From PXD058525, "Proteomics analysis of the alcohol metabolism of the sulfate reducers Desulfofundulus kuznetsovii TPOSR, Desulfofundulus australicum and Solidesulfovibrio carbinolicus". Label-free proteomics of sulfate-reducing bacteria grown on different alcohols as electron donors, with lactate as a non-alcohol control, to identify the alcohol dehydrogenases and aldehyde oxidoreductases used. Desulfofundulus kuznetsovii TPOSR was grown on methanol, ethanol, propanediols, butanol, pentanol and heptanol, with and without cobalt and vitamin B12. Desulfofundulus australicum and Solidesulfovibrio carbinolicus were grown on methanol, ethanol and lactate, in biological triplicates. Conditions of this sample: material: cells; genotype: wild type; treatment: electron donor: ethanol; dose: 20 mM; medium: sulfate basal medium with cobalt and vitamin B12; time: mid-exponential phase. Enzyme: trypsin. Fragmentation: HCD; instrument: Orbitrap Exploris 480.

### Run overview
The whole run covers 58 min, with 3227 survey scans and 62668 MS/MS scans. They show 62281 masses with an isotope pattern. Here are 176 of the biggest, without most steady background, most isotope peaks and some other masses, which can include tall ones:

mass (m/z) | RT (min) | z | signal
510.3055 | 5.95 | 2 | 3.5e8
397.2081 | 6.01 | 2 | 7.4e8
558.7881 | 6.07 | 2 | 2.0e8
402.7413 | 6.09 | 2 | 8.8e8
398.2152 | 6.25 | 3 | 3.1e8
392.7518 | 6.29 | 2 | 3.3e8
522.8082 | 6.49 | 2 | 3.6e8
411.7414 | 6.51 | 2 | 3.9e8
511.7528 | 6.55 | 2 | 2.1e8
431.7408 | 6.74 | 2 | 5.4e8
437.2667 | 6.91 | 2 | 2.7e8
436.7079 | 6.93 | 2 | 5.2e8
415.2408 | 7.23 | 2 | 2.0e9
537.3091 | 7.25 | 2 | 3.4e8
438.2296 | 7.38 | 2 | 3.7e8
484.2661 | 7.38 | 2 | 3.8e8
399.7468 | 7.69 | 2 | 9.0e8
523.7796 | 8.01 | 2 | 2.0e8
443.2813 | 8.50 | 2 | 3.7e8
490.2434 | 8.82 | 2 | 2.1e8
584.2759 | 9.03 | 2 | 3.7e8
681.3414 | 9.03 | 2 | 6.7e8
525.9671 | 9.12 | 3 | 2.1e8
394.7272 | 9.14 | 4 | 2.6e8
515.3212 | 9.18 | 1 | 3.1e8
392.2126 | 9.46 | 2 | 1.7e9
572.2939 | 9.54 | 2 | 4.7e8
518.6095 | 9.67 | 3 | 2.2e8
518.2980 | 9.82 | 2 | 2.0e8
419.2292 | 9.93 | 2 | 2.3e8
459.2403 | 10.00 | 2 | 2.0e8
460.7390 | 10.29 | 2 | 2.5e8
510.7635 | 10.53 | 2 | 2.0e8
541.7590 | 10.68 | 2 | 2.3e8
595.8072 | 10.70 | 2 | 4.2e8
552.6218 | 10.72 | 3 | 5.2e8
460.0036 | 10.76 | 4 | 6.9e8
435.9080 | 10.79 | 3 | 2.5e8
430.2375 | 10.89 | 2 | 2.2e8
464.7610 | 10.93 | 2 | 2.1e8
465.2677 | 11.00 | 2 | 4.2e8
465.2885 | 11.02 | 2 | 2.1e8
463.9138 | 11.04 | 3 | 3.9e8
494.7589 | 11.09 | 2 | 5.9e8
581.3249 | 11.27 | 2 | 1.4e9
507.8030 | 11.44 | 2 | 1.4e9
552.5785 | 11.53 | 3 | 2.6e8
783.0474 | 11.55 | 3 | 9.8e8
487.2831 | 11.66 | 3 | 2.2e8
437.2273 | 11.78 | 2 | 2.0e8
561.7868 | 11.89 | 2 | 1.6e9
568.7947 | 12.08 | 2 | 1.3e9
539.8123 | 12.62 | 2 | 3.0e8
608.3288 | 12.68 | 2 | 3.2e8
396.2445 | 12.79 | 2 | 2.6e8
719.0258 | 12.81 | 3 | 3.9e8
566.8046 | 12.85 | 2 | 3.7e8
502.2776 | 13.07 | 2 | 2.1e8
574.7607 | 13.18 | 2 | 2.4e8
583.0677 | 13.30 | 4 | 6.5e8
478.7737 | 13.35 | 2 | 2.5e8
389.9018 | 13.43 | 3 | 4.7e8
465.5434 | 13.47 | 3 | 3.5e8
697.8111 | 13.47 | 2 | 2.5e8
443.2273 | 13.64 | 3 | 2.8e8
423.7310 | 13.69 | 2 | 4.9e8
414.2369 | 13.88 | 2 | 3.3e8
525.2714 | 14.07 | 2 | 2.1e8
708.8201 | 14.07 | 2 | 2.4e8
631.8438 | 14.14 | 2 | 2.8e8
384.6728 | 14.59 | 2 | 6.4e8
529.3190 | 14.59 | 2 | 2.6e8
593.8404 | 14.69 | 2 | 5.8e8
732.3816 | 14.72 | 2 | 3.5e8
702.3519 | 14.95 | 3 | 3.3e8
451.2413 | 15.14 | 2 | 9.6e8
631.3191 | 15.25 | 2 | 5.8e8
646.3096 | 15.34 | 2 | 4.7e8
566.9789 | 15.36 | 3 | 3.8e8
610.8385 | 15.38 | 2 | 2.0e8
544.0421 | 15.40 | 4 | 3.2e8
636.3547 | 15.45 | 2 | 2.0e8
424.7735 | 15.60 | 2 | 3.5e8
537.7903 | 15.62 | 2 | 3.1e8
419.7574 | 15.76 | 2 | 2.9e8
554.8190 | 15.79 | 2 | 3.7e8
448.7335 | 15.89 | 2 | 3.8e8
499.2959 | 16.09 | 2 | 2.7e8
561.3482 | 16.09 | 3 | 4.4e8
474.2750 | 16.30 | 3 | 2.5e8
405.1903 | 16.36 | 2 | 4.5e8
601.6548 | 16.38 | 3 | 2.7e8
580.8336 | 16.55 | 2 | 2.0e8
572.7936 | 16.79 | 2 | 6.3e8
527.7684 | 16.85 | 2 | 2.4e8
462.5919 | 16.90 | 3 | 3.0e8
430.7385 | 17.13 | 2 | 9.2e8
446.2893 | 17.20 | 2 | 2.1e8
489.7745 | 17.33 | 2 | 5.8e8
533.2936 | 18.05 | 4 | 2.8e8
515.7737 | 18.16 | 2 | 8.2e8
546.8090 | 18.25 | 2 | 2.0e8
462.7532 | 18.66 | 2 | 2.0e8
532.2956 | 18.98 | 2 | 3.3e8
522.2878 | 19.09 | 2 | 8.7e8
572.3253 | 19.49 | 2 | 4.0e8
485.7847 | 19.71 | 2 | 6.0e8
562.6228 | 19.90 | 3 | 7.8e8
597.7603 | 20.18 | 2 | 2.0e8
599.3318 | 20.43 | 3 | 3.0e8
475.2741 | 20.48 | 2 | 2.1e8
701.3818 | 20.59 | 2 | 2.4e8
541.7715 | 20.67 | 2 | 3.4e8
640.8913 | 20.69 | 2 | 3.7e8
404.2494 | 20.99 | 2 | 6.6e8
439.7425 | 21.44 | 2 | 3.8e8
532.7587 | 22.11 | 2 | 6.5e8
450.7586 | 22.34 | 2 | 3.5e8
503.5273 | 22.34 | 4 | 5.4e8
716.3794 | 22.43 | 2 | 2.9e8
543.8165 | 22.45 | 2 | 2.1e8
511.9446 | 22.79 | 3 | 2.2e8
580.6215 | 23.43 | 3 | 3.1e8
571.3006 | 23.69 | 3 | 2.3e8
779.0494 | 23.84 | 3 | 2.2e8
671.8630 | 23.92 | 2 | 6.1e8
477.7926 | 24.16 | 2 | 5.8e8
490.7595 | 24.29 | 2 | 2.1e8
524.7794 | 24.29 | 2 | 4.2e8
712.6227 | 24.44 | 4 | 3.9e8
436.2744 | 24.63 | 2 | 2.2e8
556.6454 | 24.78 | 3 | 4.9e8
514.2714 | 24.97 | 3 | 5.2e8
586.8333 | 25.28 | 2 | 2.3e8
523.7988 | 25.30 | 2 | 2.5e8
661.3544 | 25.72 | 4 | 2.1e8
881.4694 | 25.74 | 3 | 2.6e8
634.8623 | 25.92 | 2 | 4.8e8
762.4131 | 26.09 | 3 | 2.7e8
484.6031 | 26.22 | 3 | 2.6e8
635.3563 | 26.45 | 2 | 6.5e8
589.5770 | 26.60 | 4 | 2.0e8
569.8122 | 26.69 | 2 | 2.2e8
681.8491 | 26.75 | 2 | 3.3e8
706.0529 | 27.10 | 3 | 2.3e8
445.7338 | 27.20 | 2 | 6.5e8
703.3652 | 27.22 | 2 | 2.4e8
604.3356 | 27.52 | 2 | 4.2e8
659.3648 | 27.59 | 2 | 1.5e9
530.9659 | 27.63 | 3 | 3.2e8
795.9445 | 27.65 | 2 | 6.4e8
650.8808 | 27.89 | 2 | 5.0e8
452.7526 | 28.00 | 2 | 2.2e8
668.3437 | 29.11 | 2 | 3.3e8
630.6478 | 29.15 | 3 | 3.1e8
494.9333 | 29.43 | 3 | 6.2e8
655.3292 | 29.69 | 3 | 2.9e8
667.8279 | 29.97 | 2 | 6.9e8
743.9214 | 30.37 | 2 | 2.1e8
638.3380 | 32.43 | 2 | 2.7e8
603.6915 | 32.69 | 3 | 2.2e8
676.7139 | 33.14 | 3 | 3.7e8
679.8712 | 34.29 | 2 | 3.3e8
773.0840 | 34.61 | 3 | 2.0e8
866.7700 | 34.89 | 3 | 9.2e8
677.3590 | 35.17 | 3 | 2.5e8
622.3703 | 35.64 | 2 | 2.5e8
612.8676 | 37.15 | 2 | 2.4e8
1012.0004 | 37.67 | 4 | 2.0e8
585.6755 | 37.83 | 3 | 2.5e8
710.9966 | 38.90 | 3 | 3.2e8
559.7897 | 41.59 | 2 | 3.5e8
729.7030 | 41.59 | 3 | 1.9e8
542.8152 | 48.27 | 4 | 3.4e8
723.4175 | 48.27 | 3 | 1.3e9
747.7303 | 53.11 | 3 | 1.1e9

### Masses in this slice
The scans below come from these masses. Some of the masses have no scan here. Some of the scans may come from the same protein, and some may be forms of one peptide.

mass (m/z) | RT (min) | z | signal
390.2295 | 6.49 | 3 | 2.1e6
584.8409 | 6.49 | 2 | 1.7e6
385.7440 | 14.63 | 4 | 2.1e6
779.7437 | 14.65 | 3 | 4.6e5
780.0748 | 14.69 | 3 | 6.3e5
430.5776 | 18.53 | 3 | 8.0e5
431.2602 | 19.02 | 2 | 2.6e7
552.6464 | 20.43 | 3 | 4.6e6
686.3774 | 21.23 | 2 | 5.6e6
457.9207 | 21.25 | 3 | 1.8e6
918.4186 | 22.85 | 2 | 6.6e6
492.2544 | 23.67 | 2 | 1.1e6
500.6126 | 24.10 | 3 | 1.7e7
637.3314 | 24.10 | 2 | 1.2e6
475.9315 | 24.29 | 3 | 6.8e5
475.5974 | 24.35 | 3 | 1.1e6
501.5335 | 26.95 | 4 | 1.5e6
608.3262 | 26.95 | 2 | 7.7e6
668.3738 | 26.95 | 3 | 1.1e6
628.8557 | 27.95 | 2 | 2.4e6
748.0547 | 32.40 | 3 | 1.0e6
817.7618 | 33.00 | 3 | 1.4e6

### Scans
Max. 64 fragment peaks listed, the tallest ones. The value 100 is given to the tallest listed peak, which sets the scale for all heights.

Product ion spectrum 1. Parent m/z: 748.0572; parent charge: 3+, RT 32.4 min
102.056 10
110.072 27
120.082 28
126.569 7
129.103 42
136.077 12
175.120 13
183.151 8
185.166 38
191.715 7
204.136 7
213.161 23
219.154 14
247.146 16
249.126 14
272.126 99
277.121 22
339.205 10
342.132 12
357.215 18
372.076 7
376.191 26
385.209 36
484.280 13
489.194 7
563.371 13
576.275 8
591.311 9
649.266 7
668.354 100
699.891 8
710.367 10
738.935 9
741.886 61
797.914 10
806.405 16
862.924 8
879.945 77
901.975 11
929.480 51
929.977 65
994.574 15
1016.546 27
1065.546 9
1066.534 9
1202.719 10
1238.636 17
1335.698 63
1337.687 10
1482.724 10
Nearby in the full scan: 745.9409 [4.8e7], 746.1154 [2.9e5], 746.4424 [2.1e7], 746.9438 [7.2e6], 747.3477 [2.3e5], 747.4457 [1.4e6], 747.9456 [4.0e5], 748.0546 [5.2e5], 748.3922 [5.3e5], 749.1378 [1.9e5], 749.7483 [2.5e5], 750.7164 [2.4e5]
Interpretation: GDVIVFEFPEDTSKDFIKR (high)
Assignments: 102.06 -> imm E, 120.08 -> imm F, 175.12 -> y1, 185.17 -> VI-CO internal, 213.16 -> VI internal, 247.15 -> VF internal, 249.13 -> FE-CO internal, 272.13 -> b3, 277.12 -> FE internal, 342.13 -> PED internal, 357.22 -> a4, 376.19 -> VFE internal, 385.21 -> b4, 484.28 -> b5, 563.37 -> y4, 668.35 -> y11++, 741.89 -> y12++, 806.41 -> y13++, 879.95 -> y14++, 929.48 -> y15++, 929.98 -> y15++ isotope, 994.57 -> y8, 1238.64 -> y10, 1335.70 -> y11

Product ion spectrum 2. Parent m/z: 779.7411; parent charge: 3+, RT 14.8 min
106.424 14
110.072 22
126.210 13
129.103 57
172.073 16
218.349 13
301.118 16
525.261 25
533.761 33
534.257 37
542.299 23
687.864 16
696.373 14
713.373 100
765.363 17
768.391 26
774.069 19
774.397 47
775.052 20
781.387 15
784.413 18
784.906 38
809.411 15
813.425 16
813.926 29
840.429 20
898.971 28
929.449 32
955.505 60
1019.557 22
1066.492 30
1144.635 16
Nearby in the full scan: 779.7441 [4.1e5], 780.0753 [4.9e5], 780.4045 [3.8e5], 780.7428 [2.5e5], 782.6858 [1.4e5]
Interpretation: NGEKLVEPYIKHTDPNAQQR (fairly high)
Assignments: 110.07 -> imm H, 172.07 -> b2, 301.12 -> b3, 525.26 -> b5-NH3, 533.76 -> y9++, 542.30 -> b5, 696.37 -> b12-NH3++, 713.37 -> y6, 774.07 -> parent-NH3+++, 774.40 -> parent-NH3+++ isotope, 784.41 -> y13++, 840.43 -> y14-NH3++, 929.45 -> y8, 1066.49 -> y9

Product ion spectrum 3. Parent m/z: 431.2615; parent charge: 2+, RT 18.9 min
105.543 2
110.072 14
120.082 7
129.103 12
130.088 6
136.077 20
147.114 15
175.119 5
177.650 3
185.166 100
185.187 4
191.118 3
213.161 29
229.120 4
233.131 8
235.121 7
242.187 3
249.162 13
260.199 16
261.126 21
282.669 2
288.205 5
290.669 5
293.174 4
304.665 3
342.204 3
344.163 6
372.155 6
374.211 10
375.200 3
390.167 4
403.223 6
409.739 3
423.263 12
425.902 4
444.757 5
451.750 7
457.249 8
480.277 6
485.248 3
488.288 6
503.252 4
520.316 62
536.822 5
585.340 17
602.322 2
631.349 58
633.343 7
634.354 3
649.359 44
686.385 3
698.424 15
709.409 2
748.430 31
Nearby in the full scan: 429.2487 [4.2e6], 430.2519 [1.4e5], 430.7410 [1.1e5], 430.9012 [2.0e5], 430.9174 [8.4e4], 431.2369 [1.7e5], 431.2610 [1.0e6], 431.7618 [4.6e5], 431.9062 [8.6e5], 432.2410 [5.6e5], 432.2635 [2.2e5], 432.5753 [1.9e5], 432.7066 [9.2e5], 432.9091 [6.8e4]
Interpretation: LVEPYIK (high)
Assignments: 129.10 -> y1-H2O, 130.09 -> y1-NH3, 136.08 -> imm Y, 147.11 -> y1, 185.17 -> a2, 213.16 -> b2, 229.12 -> VE internal, 242.19 -> y2-H2O, 260.20 -> y2, 342.20 -> b3, 372.16 -> EPY-H2O internal, 390.17 -> EPY internal, 423.26 -> y3, 503.25 -> EPYI internal, 520.32 -> y4, 602.32 -> b5, 631.35 -> y5-H2O, 649.36 -> y5, 748.43 -> y6
Probable co-eluting peptide: PYIPHTPAEIR (3+), giving 175.12 -> y1, 261.13 -> b2, 288.21 -> y2, 374.21 -> b3, 488.29 -> y4, 585.34 -> y5, 686.39 -> y6

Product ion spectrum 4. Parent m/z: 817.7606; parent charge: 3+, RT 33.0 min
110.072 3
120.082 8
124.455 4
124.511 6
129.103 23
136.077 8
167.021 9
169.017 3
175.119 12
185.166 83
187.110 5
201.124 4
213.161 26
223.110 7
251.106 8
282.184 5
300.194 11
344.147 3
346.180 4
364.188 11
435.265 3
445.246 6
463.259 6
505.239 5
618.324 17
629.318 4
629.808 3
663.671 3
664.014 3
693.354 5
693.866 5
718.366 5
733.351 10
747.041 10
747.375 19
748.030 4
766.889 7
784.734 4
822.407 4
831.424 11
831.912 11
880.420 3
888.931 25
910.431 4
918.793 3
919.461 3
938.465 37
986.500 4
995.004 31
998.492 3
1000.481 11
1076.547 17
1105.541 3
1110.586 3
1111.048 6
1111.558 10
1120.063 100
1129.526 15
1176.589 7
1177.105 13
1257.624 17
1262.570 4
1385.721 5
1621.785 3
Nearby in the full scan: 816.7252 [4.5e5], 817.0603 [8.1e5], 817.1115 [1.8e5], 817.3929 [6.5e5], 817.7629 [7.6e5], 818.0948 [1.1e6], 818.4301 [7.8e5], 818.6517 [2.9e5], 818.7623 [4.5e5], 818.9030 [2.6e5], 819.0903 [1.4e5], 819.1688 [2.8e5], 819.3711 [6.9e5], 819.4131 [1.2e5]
Interpretation: unassigned

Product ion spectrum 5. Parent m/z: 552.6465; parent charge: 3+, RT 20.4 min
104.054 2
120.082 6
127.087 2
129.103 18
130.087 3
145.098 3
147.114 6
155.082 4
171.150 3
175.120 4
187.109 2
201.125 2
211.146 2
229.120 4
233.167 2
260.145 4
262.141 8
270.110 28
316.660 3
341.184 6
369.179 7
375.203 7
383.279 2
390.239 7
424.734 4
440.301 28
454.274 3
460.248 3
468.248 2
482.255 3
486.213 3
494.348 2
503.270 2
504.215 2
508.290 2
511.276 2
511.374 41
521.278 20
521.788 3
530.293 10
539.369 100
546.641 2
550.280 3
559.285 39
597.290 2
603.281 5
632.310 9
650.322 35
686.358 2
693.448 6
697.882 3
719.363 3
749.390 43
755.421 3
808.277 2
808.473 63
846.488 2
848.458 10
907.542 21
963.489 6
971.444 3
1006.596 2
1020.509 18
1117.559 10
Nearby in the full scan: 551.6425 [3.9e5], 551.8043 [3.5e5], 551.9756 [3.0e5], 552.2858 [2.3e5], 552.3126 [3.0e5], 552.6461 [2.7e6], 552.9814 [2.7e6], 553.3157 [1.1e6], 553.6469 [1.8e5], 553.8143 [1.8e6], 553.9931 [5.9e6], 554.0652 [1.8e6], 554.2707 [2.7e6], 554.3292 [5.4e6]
Interpretation: RIIGVPGDVVEMKDK (high)
Assignments: 104.05 -> imm M, 127.09 -> b2-NH3++, 129.10 -> y1-H2O, 130.09 -> y1-NH3, 147.11 -> y1, 155.08 -> PG internal, 187.11 -> y3-NH3++, 201.13 -> VE-CO internal, 229.12 -> VE internal, 260.15 -> MK internal, 262.14 -> y2, 270.11 -> PGD internal, 316.66 -> y5-H2O++, 369.18 -> VPGD internal, 375.20 -> y6++, 383.28 -> b3, 390.24 -> y3, 424.73 -> y7++, 440.30 -> b4, 454.27 -> b9++, 468.25 -> PGDVV internal, 503.27 -> y4-H2O, 504.22 -> EMKD internal, 511.37 -> a5, 521.28 -> y4, 539.37 -> b5, 546.64 -> parent-H2O+++, 550.28 -> y10-H2O++, 559.29 -> y10++, 597.29 -> PGDVVE internal, 632.31 -> y5-H2O, 650.32 -> y5, 693.45 -> b7, 749.39 -> y6, 808.47 -> b8, 848.46 -> y7, 907.54 -> b9, 963.49 -> y8, 1020.51 -> y9, 1117.56 -> y10

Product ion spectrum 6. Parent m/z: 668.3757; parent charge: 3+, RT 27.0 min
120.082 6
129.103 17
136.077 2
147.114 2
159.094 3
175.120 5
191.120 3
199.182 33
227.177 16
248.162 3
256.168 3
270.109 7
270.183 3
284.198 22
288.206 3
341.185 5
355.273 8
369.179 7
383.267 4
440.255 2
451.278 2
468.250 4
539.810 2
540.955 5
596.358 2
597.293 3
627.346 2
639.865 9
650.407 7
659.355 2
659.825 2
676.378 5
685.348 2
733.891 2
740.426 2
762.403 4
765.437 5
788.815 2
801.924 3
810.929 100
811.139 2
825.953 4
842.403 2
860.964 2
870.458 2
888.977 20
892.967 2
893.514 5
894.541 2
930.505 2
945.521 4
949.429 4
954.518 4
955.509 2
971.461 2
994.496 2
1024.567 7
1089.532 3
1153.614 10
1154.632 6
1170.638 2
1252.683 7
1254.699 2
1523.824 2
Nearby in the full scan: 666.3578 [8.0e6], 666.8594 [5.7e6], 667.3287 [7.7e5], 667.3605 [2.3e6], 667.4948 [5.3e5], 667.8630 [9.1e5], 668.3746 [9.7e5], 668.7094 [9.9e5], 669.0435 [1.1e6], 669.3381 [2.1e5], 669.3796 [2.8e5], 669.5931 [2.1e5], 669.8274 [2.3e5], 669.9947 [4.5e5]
Interpretation: IIGVPGDVVEMKDKALYR (high)
Assignments: 136.08 -> imm Y, 175.12 -> y1, 199.18 -> a2, 227.18 -> b2, 270.11 -> PGD internal, 270.18 -> IGV internal, 284.20 -> b3, 355.27 -> a4, 369.18 -> VPGD internal, 383.27 -> b4, 468.25 -> PGDVV internal, 597.29 -> PGDVVE internal, 650.41 -> y5, 676.38 -> y11++, 733.89 -> y12++, 762.40 -> y13++, 765.44 -> y6, 801.92 -> y14-H2O++, 810.93 -> y14++, 888.98 -> y16++, 893.51 -> y7, 945.52 -> y17++, 1024.57 -> y8, 1153.61 -> y9, 1252.68 -> y10

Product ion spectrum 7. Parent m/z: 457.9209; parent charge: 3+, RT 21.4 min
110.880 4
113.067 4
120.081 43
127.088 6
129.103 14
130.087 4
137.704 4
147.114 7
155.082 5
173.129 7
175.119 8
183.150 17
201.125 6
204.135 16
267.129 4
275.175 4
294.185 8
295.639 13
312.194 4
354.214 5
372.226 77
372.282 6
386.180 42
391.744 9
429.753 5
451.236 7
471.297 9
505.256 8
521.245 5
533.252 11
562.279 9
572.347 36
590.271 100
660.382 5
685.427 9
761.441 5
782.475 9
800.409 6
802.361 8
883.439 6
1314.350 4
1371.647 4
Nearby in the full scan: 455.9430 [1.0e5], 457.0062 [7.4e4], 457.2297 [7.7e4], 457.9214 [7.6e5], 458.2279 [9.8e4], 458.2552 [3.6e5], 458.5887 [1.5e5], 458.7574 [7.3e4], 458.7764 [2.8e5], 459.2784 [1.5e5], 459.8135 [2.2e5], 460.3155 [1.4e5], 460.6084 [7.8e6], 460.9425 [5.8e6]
Interpretation: RDNFGPITVPAGK (high)
Assignments: 120.08 -> imm F, 127.09 -> GP-CO internal, 129.10 -> y1-H2O, 130.09 -> y1-NH3, 147.11 -> y1, 155.08 -> GP internal, 173.13 -> TV-CO internal, 201.13 -> TV internal, 204.14 -> y2, 267.13 -> b4++, 275.18 -> y3, 294.19 -> PIT-H2O internal, 295.64 -> b5++, 312.19 -> PIT internal, 354.21 -> y4-H2O, 372.23 -> y4, 386.18 -> b3, 391.74 -> y8++, 451.24 -> b8++, 471.30 -> y5, 505.26 -> a4, 533.25 -> b4, 562.28 -> a5, 572.35 -> y6, 590.27 -> b5, 685.43 -> y7, 782.48 -> y8, 800.41 -> b7, 883.44 -> b8-H2O

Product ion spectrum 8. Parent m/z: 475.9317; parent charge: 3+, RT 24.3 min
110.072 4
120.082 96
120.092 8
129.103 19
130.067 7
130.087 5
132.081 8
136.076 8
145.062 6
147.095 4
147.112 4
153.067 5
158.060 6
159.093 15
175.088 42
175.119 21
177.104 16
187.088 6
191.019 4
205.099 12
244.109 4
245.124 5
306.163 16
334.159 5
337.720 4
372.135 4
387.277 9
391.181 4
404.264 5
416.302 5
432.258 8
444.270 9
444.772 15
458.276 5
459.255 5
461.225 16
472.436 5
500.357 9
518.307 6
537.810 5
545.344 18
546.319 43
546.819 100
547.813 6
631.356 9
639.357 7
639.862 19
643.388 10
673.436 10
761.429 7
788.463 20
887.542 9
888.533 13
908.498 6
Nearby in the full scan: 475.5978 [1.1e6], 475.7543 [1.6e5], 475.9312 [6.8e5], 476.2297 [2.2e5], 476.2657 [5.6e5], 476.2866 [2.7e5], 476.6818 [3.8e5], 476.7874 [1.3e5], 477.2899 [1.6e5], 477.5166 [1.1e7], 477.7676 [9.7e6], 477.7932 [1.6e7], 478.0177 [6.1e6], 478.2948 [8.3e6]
Interpretation: FWGFVDKEKIR as its M+1 isotope (high)
Assignments: 120.08 -> imm F, 159.09 -> imm W, 175.12 -> y1, 306.16 -> a2, 334.16 -> b2, 391.18 -> b3, 416.30 -> y3, 444.27 -> y7++, 444.77 -> y7++ isotope, 537.81 -> y9-NH3++, 545.34 -> y4, 546.32 -> y9++, 546.82 -> y9++ isotope, 639.36 -> y10++, 639.86 -> y10++ isotope, 673.44 -> y5, 788.46 -> y6, 887.54 -> y7

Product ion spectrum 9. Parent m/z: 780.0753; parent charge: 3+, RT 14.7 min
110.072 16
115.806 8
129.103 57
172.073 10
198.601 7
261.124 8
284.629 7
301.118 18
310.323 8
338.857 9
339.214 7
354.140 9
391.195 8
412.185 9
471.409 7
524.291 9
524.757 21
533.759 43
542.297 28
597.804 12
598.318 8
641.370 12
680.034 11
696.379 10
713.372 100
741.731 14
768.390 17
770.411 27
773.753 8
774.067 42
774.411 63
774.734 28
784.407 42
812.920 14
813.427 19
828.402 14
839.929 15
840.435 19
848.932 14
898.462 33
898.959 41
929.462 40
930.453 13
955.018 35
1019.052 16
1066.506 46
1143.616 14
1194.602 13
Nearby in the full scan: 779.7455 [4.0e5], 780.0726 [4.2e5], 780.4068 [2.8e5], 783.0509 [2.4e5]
Interpretation: NGEKLVEPYIKHTDPNAQQR as its M+1 isotope (high)
Assignments: 110.07 -> imm H, 172.07 -> b2, 261.12 -> PY internal, 301.12 -> b3, 354.14 -> HTD internal, 412.19 -> b4-NH3, 524.29 -> b5-H2O, 524.76 -> y9-H2O++, 533.76 -> y9++, 542.30 -> b5, 597.80 -> y10++, 641.37 -> b6, 696.38 -> b12-NH3++, 713.37 -> y6, 741.73 -> y19+++, 770.41 -> b7, 773.75 -> parent-H2O+++, 774.07 -> parent-NH3+++, 784.41 -> y13++, 812.92 -> b14++, 813.43 -> b14++ isotope, 828.40 -> y7, 839.93 -> y14-H2O++, 840.44 -> y14-H2O++ isotope, 848.93 -> y14++, 898.46 -> y15++, 898.96 -> y15++ isotope, 929.46 -> y8, 955.02 -> y16++, 1019.05 -> y17++, 1066.51 -> y9, 1143.62 -> b10, 1194.60 -> y10

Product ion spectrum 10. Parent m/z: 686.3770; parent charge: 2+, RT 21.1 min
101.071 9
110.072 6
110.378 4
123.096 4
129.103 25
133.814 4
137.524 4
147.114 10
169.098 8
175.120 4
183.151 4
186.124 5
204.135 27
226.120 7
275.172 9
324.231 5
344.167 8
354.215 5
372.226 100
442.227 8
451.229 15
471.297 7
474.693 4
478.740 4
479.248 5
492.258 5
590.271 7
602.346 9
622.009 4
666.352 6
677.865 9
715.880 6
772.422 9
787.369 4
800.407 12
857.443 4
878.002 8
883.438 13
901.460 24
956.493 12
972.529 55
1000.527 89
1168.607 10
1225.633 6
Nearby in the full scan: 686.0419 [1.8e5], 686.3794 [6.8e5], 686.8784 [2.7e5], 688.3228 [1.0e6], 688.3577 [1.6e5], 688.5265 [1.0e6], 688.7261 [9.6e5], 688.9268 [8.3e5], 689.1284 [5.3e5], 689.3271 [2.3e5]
Same neutral mass as scan 7, in a different charge state and at about the same time. The peaks in common include scan 7's b5, b7, b8++, y1, y2, y3, y4 and y5.
Interpretation: RDNFGPITVPAGK (high)
Assignments: 129.10 -> y1-H2O, 147.11 -> y1, 169.10 -> PA internal, 186.12 -> y2-H2O, 204.14 -> y2, 226.12 -> PAG internal, 275.17 -> y3, 344.17 -> b6++, 354.22 -> y4-H2O, 372.23 -> y4, 442.23 -> b8-H2O++, 451.23 -> b8++, 471.30 -> y5, 492.26 -> b9-NH3++, 590.27 -> b5, 677.87 -> parent-NH3++, 800.41 -> b7, 883.44 -> b8-H2O, 901.46 -> b8, 972.53 -> a9, 1000.53 -> b9, 1168.61 -> b11, 1225.63 -> b12

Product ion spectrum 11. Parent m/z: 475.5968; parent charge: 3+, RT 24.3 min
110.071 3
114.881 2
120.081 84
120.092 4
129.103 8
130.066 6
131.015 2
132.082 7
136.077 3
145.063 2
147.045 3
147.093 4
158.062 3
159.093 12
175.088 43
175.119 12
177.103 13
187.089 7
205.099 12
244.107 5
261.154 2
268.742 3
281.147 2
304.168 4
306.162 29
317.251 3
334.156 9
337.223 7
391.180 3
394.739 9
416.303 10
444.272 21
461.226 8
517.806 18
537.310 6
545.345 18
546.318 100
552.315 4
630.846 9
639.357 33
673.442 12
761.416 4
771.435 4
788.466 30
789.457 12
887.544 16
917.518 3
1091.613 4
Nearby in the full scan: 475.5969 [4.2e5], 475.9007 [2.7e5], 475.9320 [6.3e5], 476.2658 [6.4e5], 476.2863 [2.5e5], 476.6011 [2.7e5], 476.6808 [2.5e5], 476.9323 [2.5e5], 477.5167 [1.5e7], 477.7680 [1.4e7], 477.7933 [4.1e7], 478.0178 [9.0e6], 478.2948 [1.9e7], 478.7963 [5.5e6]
Interpretation: FWGFVDKEKIR (high)
Assignments: 120.08 -> imm F, 159.09 -> imm W, 175.12 -> y1, 177.10 -> GF-CO internal, 205.10 -> GF internal, 304.17 -> GFV internal, 306.16 -> a2, 334.16 -> b2, 337.22 -> y5++, 391.18 -> b3, 394.74 -> y6++, 416.30 -> y3, 444.27 -> y7++, 517.81 -> y8++, 537.31 -> y9-H2O++, 545.35 -> y4, 546.32 -> y9++, 630.85 -> y10-NH3++, 639.36 -> y10++, 673.44 -> y5, 771.44 -> y6-NH3, 788.47 -> y6, 887.54 -> y7, 1091.61 -> y9

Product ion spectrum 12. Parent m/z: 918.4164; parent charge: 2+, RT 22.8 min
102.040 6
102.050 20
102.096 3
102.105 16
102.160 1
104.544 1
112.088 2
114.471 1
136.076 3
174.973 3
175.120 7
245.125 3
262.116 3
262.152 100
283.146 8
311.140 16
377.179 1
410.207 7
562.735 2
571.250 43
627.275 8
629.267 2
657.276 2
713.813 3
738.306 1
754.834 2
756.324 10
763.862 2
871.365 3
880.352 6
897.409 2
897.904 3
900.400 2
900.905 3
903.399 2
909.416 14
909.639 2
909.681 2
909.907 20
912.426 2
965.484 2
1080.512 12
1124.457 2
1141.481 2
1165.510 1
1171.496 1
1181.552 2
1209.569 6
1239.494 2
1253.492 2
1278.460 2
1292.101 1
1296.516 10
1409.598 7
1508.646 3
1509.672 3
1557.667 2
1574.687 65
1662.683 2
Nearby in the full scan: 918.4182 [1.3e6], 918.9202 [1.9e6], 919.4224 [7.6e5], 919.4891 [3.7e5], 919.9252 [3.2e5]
Interpretation: YFVLGDNRDESYDSR (high)
Assignments: 112.09 -> imm R-NH3, 136.08 -> imm Y, 175.12 -> y1, 245.13 -> y2-NH3, 262.15 -> y2, 283.15 -> a2, 311.14 -> b2, 377.18 -> y3, 410.21 -> b3, 562.74 -> y9-NH3++, 571.25 -> y9++, 627.28 -> y5, 657.28 -> y11++, 713.81 -> y12++, 738.31 -> y6-H2O, 754.83 -> y13-NH3++, 756.32 -> y6, 909.42 -> parent-H2O++, 909.91 -> parent-NH3++, 965.48 -> b8, 1080.51 -> b9, 1124.46 -> y9-NH3, 1141.48 -> y9, 1209.57 -> b10, 1239.49 -> y10-NH3, 1296.52 -> y11-NH3, 1409.60 -> y12-NH3, 1508.65 -> y13-NH3, 1557.67 -> b13-NH3, 1574.69 -> b13

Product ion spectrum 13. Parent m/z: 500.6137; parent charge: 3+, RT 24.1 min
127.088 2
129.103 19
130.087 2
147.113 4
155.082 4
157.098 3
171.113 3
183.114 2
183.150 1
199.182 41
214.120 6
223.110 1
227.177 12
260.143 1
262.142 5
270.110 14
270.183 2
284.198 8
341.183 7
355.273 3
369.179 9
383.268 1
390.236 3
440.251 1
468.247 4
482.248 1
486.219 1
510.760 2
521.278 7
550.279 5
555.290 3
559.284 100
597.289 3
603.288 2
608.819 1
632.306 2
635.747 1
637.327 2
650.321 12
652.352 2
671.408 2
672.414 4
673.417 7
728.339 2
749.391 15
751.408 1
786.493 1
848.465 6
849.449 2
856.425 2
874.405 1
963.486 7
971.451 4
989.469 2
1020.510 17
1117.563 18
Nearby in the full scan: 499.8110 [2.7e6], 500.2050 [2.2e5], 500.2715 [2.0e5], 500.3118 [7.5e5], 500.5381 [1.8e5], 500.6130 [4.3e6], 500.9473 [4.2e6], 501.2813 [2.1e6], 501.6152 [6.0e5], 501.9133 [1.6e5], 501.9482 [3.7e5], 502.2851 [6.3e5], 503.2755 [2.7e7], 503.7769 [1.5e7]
Against scan 5, the neutral mass is about 156.10 Da lighter. Recurring here: scan 5's y4, y5, y6, y7, y8, y9, y10 and y10++. Moved by the same mass: scan 5's b3 to 227.18 (b2 here), b4 to 284.20 (b3 here), b5 to 383.27 (b4 here).
Interpretation: IIGVPGDVVEMKDK (high)
Assignments: 127.09 -> PG-CO internal, 129.10 -> y1-H2O, 130.09 -> y1-NH3, 147.11 -> y1, 155.08 -> PG internal, 157.10 -> GV internal, 171.11 -> IG internal, 199.18 -> a2, 227.18 -> b2, 260.14 -> MK internal, 262.14 -> y2, 270.11 -> PGD internal, 270.18 -> IGV internal, 284.20 -> b3, 355.27 -> a4, 369.18 -> VPGD internal, 383.27 -> b4, 390.24 -> y3, 468.25 -> PGDVV internal, 482.25 -> y8++, 510.76 -> y9++, 521.28 -> y4, 550.28 -> y10-H2O++, 559.28 -> y10++, 597.29 -> PGDVVE internal, 608.82 -> y11++, 632.31 -> y5-H2O, 637.33 -> y12++, 650.32 -> y5, 749.39 -> y6, 848.47 -> y7, 963.49 -> y8, 1020.51 -> y9, 1117.56 -> y10

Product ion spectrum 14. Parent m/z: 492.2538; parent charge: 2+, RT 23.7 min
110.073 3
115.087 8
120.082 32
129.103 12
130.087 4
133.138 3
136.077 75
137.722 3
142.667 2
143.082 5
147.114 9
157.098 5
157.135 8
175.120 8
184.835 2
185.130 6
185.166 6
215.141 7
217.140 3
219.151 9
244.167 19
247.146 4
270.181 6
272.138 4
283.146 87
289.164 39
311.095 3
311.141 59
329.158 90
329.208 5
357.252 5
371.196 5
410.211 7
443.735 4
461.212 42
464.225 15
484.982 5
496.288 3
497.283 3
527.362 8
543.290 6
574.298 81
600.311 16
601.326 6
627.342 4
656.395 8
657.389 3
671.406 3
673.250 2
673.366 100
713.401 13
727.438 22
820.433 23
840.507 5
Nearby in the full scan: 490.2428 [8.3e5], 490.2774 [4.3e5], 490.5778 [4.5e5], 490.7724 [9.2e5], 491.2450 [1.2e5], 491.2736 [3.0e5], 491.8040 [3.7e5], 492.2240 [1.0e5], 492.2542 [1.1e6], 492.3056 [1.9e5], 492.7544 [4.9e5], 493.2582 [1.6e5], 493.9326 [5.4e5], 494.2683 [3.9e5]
Relative to scan 12, this peptide measures about 852.33 Da lighter. The peaks in common include that scan's b2, b3 and y1. Moved by the same mass: that scan's y9 to 289.16 (y2 here).
Interpretation: YFVLGDNR (high)
Assignments: 120.08 -> imm F, 136.08 -> imm Y, 175.12 -> y1, 219.15 -> FV-CO internal, 247.15 -> FV internal, 270.18 -> VLG internal, 272.14 -> y2-NH3, 283.15 -> a2, 289.16 -> y2, 311.14 -> b2, 410.21 -> b3, 461.21 -> y4, 574.30 -> y5, 673.37 -> y6, 820.43 -> y7

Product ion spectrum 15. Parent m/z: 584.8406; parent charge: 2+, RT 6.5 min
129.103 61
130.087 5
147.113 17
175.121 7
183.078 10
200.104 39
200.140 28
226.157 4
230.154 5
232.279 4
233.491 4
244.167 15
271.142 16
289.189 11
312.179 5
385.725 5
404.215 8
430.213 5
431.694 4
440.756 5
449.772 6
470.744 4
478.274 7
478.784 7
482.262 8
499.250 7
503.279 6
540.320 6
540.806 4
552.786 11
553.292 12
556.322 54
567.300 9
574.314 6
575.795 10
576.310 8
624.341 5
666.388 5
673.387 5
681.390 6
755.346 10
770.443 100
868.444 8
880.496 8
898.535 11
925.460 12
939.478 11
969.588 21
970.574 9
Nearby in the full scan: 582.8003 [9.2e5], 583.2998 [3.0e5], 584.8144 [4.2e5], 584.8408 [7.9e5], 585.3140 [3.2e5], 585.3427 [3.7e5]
Interpretation: AQAKPVAVDAAK (high)
Assignments: 129.10 -> y1-H2O, 130.09 -> y1-NH3, 147.11 -> y1, 183.08 -> b2-NH3, 200.10 -> b2, 200.14 -> y2-H2O, 226.16 -> KP internal, 271.14 -> b3, 289.19 -> y3, 385.73 -> y8++, 404.22 -> y4, 440.76 -> b9++, 449.77 -> y9++, 478.27 -> b5-H2O, 482.26 -> PVAVD internal, 503.28 -> y5, 540.32 -> y11-H2O++, 540.81 -> y11-NH3++, 574.31 -> y6, 666.39 -> b7, 673.39 -> y7, 770.44 -> y8, 880.50 -> b9, 898.54 -> y9, 969.59 -> y10

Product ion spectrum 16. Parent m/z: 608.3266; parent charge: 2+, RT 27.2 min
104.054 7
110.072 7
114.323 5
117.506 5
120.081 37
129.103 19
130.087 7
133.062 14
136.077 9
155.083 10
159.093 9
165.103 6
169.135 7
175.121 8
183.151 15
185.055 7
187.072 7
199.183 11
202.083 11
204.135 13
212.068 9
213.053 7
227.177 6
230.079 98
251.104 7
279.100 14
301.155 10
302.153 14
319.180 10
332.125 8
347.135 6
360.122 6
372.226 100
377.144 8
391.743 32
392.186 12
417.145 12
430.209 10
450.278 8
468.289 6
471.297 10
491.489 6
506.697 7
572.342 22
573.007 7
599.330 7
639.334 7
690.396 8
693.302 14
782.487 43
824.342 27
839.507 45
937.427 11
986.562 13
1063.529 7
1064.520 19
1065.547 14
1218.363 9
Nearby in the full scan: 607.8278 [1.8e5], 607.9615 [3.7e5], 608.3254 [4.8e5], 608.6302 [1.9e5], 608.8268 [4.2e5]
Compared with scan 10, the neutral mass is about 156.10 Da lighter. Recurring here: scan 10's y2, y4 and y5.
Interpretation: DNFGPITVPAGK (high)
Assignments: 120.08 -> imm F, 129.10 -> y1-H2O, 130.09 -> y1-NH3, 155.08 -> GP internal, 202.08 -> a2, 204.14 -> y2, 212.07 -> b2-H2O, 213.05 -> b2-NH3, 230.08 -> b2, 302.15 -> FGP internal, 360.12 -> b3-NH3, 372.23 -> y4, 377.14 -> b3, 391.74 -> y8++, 417.15 -> b4-NH3, 471.30 -> y5, 572.34 -> y6, 782.49 -> y8, 839.51 -> y9, 986.56 -> y10

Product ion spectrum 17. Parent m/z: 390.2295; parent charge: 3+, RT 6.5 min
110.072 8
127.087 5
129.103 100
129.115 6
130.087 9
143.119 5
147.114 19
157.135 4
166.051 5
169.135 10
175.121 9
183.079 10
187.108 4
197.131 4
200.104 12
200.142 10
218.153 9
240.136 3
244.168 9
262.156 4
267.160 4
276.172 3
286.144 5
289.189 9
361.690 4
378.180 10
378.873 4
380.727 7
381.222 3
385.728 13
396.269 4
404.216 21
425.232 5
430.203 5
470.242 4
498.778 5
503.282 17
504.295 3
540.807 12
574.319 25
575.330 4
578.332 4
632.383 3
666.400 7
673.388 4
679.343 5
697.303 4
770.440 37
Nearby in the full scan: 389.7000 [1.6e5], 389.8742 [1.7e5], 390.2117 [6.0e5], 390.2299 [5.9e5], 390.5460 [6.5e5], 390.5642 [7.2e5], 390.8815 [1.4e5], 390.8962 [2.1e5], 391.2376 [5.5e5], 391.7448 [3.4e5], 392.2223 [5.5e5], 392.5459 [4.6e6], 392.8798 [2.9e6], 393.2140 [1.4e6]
Same neutral mass as scan 15, at another charge and at about the same time. Recurring here: that scan's y1, y3, y4, y5, y6, y7, y8 and y8++.
Interpretation: AQAKPVAVDAAK (high)
Assignments: 129.10 -> y1-H2O, 130.09 -> y1-NH3, 147.11 -> y1, 169.14 -> PV-CO internal, 183.08 -> b2-NH3, 197.13 -> PV internal, 200.10 -> b2, 200.14 -> y2-H2O, 218.15 -> y2, 240.14 -> b5-NH3++, 286.14 -> AVD internal, 289.19 -> y3, 381.22 -> b4-H2O, 385.73 -> y8++, 404.22 -> y4, 503.28 -> y5, 540.81 -> y11-NH3++, 574.32 -> y6, 578.33 -> b6-NH3, 666.40 -> b7, 673.39 -> y7, 770.44 -> y8

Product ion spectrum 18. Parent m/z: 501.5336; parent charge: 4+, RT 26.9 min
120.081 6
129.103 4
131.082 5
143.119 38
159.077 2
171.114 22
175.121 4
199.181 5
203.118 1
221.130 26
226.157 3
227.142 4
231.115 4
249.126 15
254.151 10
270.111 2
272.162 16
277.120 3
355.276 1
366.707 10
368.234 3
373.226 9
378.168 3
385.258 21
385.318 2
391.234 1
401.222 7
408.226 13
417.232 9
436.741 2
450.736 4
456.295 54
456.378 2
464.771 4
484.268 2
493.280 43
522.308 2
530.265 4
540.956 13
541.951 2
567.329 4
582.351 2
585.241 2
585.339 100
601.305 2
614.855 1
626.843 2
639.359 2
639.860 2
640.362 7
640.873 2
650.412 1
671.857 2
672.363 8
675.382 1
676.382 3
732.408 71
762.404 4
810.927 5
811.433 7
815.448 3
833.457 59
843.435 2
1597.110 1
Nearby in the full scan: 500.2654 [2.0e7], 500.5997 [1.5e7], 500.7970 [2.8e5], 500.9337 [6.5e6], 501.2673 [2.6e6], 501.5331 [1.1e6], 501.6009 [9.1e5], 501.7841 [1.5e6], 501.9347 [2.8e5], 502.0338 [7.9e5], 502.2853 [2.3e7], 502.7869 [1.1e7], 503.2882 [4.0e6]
The same neutral mass as scan 6, at another charge and at about the same time. Recurring here: scan 6's y1, y5, y11++, y13++ and y14++.
Interpretation: IIGVPGDVVEMKDKALYR (fairly high)
Assignments: 175.12 -> y1, 199.18 -> a2, 254.15 -> GVP internal, 270.11 -> PGD internal, 522.31 -> y4, 540.96 -> y14+++, 626.84 -> y10++, 650.41 -> y5, 676.38 -> y11++, 732.41 -> b14-H2O++, 762.40 -> y13++, 810.93 -> y14++, 811.43 -> y14++ isotope
Probable co-eluting peptide: GLTFEAPLR (2+), giving 171.11 -> b2, 272.16 -> b3, 385.26 -> y3, 456.30 -> y4, 585.34 -> y5, 833.46 -> y7

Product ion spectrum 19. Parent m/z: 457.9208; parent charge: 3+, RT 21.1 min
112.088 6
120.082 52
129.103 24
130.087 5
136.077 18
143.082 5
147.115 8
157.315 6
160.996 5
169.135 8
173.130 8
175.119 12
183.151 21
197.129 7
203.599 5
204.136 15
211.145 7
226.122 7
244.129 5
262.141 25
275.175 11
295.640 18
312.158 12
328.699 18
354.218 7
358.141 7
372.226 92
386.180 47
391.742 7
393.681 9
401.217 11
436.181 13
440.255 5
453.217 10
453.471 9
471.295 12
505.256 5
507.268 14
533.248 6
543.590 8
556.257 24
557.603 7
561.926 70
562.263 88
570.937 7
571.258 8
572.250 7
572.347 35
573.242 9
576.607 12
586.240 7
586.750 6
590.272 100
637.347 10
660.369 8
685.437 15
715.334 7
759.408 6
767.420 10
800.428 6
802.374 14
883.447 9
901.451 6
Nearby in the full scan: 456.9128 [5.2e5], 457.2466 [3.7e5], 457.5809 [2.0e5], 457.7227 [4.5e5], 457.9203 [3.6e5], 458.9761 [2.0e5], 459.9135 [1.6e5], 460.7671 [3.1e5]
Same precursor as scan 7 and at about the same time. Shared peaks include that scan's y1, y2, y3, y4, y5, y6, y7 and y8++.
Interpretation: RDNFGPITVPAGK (high)
Assignments: 112.09 -> imm R-NH3, 120.08 -> imm F, 129.10 -> y1-H2O, 130.09 -> y1-NH3, 147.12 -> y1, 169.14 -> VP-CO internal, 183.15 -> PI-CO internal, 197.13 -> VP internal, 204.14 -> y2, 211.15 -> PI internal, 226.12 -> PAG internal, 275.18 -> y3, 295.64 -> b5++, 354.22 -> y4-H2O, 372.23 -> y4, 386.18 -> b3, 391.74 -> y8++, 471.30 -> y5, 505.26 -> a4, 533.25 -> b4, 572.25 -> b5-H2O, 572.35 -> y6, 573.24 -> b5-NH3, 590.27 -> b5, 685.44 -> y7, 883.45 -> b8-H2O, 901.45 -> b8

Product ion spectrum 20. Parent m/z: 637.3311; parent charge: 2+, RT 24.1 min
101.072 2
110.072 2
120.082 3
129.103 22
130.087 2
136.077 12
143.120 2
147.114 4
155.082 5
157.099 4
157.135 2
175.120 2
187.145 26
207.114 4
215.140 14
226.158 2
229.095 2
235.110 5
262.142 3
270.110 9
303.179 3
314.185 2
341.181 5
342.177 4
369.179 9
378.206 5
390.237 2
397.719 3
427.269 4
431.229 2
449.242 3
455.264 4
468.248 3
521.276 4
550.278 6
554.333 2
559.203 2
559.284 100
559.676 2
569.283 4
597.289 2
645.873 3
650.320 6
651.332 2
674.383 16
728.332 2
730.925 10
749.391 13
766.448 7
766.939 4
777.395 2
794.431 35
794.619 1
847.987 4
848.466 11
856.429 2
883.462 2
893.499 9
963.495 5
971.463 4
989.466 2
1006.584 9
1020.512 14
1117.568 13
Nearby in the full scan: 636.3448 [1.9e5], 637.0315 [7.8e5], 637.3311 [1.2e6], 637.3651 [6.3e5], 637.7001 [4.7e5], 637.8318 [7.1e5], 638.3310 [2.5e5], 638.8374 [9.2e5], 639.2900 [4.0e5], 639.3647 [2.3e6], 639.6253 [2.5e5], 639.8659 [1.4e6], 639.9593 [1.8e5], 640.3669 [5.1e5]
Compared with scan 13, the neutral mass is about 226.17 Da lighter. The two peak together, so the shorter may have broken off the longer in the ion source. The peaks in common include that scan's y4, y5, y6, y7, y8, y9, y10 and y10++. Shifted by that mass: that scan's b4 to 157.10 (b2 here).
Interpretation: GVPGDVVEMKDK (high)
Assignments: 129.10 -> a2, 130.09 -> y1-NH3, 147.11 -> y1, 155.08 -> PG internal, 157.10 -> b2, 226.16 -> a3, 262.14 -> y2, 270.11 -> PGD internal, 369.18 -> VPGD internal, 390.24 -> y3, 468.25 -> PGDVV internal, 521.28 -> y4, 550.28 -> y10-H2O++, 559.28 -> y10++, 597.29 -> PGDVVE internal, 650.32 -> y5, 749.39 -> y6, 848.47 -> y7, 963.50 -> y8, 1020.51 -> y9, 1117.57 -> y10

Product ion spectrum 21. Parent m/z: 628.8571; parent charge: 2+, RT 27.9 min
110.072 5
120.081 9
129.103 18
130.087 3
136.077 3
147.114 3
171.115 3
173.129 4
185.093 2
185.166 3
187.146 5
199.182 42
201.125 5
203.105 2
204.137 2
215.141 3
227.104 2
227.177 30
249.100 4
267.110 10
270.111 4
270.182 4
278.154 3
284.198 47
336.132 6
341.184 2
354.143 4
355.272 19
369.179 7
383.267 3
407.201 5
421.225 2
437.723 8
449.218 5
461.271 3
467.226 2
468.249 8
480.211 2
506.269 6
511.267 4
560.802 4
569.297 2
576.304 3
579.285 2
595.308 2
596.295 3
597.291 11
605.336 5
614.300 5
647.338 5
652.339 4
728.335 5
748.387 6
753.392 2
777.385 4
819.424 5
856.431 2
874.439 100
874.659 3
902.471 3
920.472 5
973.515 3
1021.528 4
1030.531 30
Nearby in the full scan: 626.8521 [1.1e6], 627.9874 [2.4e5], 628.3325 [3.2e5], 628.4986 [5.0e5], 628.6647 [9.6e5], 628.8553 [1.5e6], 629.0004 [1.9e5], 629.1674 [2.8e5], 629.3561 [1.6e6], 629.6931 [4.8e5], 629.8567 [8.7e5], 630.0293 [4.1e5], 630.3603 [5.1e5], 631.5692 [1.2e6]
Against scan 13, this peptide measures about 243.12 Da lighter. Recurring here: scan 13's b2, b3, b4 and y1. Shifted by that mass: that scan's y4 to 278.15 (y2 here), y5 to 407.20 (y3 here), y6 to 506.27 (y4 here), y7 to 605.34 (y5 here), y9 to 777.39 (y7 here).
Interpretation: IIGVPGDVVEMK (high)
Assignments: 129.10 -> y1-H2O, 130.09 -> y1-NH3, 147.11 -> y1, 171.12 -> IG internal, 199.18 -> a2, 227.18 -> b2, 270.11 -> PGD internal, 270.18 -> IGV internal, 278.15 -> y2, 284.20 -> b3, 355.27 -> a4, 369.18 -> VPGD internal, 383.27 -> b4, 407.20 -> y3, 437.72 -> y8++, 468.25 -> PGDVV internal, 506.27 -> y4, 597.29 -> PGDVVE internal, 605.34 -> y5, 777.39 -> y7, 856.43 -> y8-H2O, 874.44 -> y8, 973.52 -> y9, 1030.53 -> y10

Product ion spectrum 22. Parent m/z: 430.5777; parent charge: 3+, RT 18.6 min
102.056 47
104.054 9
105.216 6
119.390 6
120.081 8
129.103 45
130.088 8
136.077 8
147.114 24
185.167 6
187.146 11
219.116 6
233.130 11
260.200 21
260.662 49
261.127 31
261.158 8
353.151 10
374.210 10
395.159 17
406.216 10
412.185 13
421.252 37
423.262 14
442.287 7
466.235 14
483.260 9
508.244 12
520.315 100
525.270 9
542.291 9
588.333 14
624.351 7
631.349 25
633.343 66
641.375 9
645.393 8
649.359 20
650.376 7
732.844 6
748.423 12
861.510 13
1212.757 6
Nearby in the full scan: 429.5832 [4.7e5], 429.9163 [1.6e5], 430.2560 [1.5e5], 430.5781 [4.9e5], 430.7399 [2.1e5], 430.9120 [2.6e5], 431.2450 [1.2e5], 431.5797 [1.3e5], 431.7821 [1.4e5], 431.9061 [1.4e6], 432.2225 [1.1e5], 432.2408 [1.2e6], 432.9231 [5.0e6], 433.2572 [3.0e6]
Compared with scan 3, the neutral mass is about 428.20 Da heavier. Recurring here: that scan's y1, y2, y3, y4, y5 and y6.
Interpretation: NGEKLVEPYIK (high)
Assignments: 102.06 -> imm E, 129.10 -> y1-H2O, 130.09 -> y1-NH3, 136.08 -> imm Y, 147.11 -> y1, 260.20 -> y2, 260.66 -> y4++, 374.21 -> PYI internal, 412.19 -> b4-NH3, 423.26 -> y3, 520.32 -> y4, 525.27 -> b5-NH3, 542.29 -> b5, 588.33 -> y10++, 631.35 -> y5-H2O, 649.36 -> y5, 748.42 -> y6, 861.51 -> y7

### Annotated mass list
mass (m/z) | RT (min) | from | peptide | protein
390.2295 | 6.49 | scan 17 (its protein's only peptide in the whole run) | AQAKPVAVDAAK | Cell division protein FtsL (A0A4P6HL97) (rests on one peptide)
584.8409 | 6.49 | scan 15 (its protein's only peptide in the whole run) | AQAKPVAVDAAK | Cell division protein FtsL (A0A4P6HL97) (rests on one peptide)
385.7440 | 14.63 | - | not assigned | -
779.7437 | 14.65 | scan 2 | NGEKLVEPYIKHTDPNAQQR | lepB
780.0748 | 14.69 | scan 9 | NGEKLVEPYIKHTDPNAQQR as its M+1 isotope | lepB
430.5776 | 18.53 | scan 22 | NGEKLVEPYIK | lepB
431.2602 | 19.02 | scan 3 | LVEPYIK | lepB
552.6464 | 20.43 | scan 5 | RIIGVPGDVVEMKDK | lepB
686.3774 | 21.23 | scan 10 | RDNFGPITVPAGK | lepB
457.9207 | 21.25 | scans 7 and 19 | RDNFGPITVPAGK | lepB
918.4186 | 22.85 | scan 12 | YFVLGDNRDESYDSR | lepB
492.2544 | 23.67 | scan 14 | YFVLGDNR | lepB
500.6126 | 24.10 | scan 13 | IIGVPGDVVEMKDK | lepB
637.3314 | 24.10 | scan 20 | GVPGDVVEMKDK | lepB
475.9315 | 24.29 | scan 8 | FWGFVDKEKIR as its M+1 isotope | lepB
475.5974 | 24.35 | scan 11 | FWGFVDKEKIR | lepB
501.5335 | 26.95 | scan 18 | IIGVPGDVVEMKDKALYR | lepB
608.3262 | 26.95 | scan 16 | DNFGPITVPAGK | lepB
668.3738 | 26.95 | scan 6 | IIGVPGDVVEMKDKALYR | lepB
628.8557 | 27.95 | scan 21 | IIGVPGDVVEMK | lepB
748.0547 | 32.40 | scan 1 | GDVIVFEFPEDTSKDFIKR | lepB
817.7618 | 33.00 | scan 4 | not assigned | -

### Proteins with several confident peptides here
- Scans 1, 2, 3, 5, 6, 7, 8, 9, 10, 11, 12, 13, 14, 16, 18, 19, 20, 21 and 22: 14 peptides of Signal peptidase I (lepB, A0A4P6HK74, Solidesulfovibrio carbinolicus). These scans cover residues 78-173 of its 199 residues.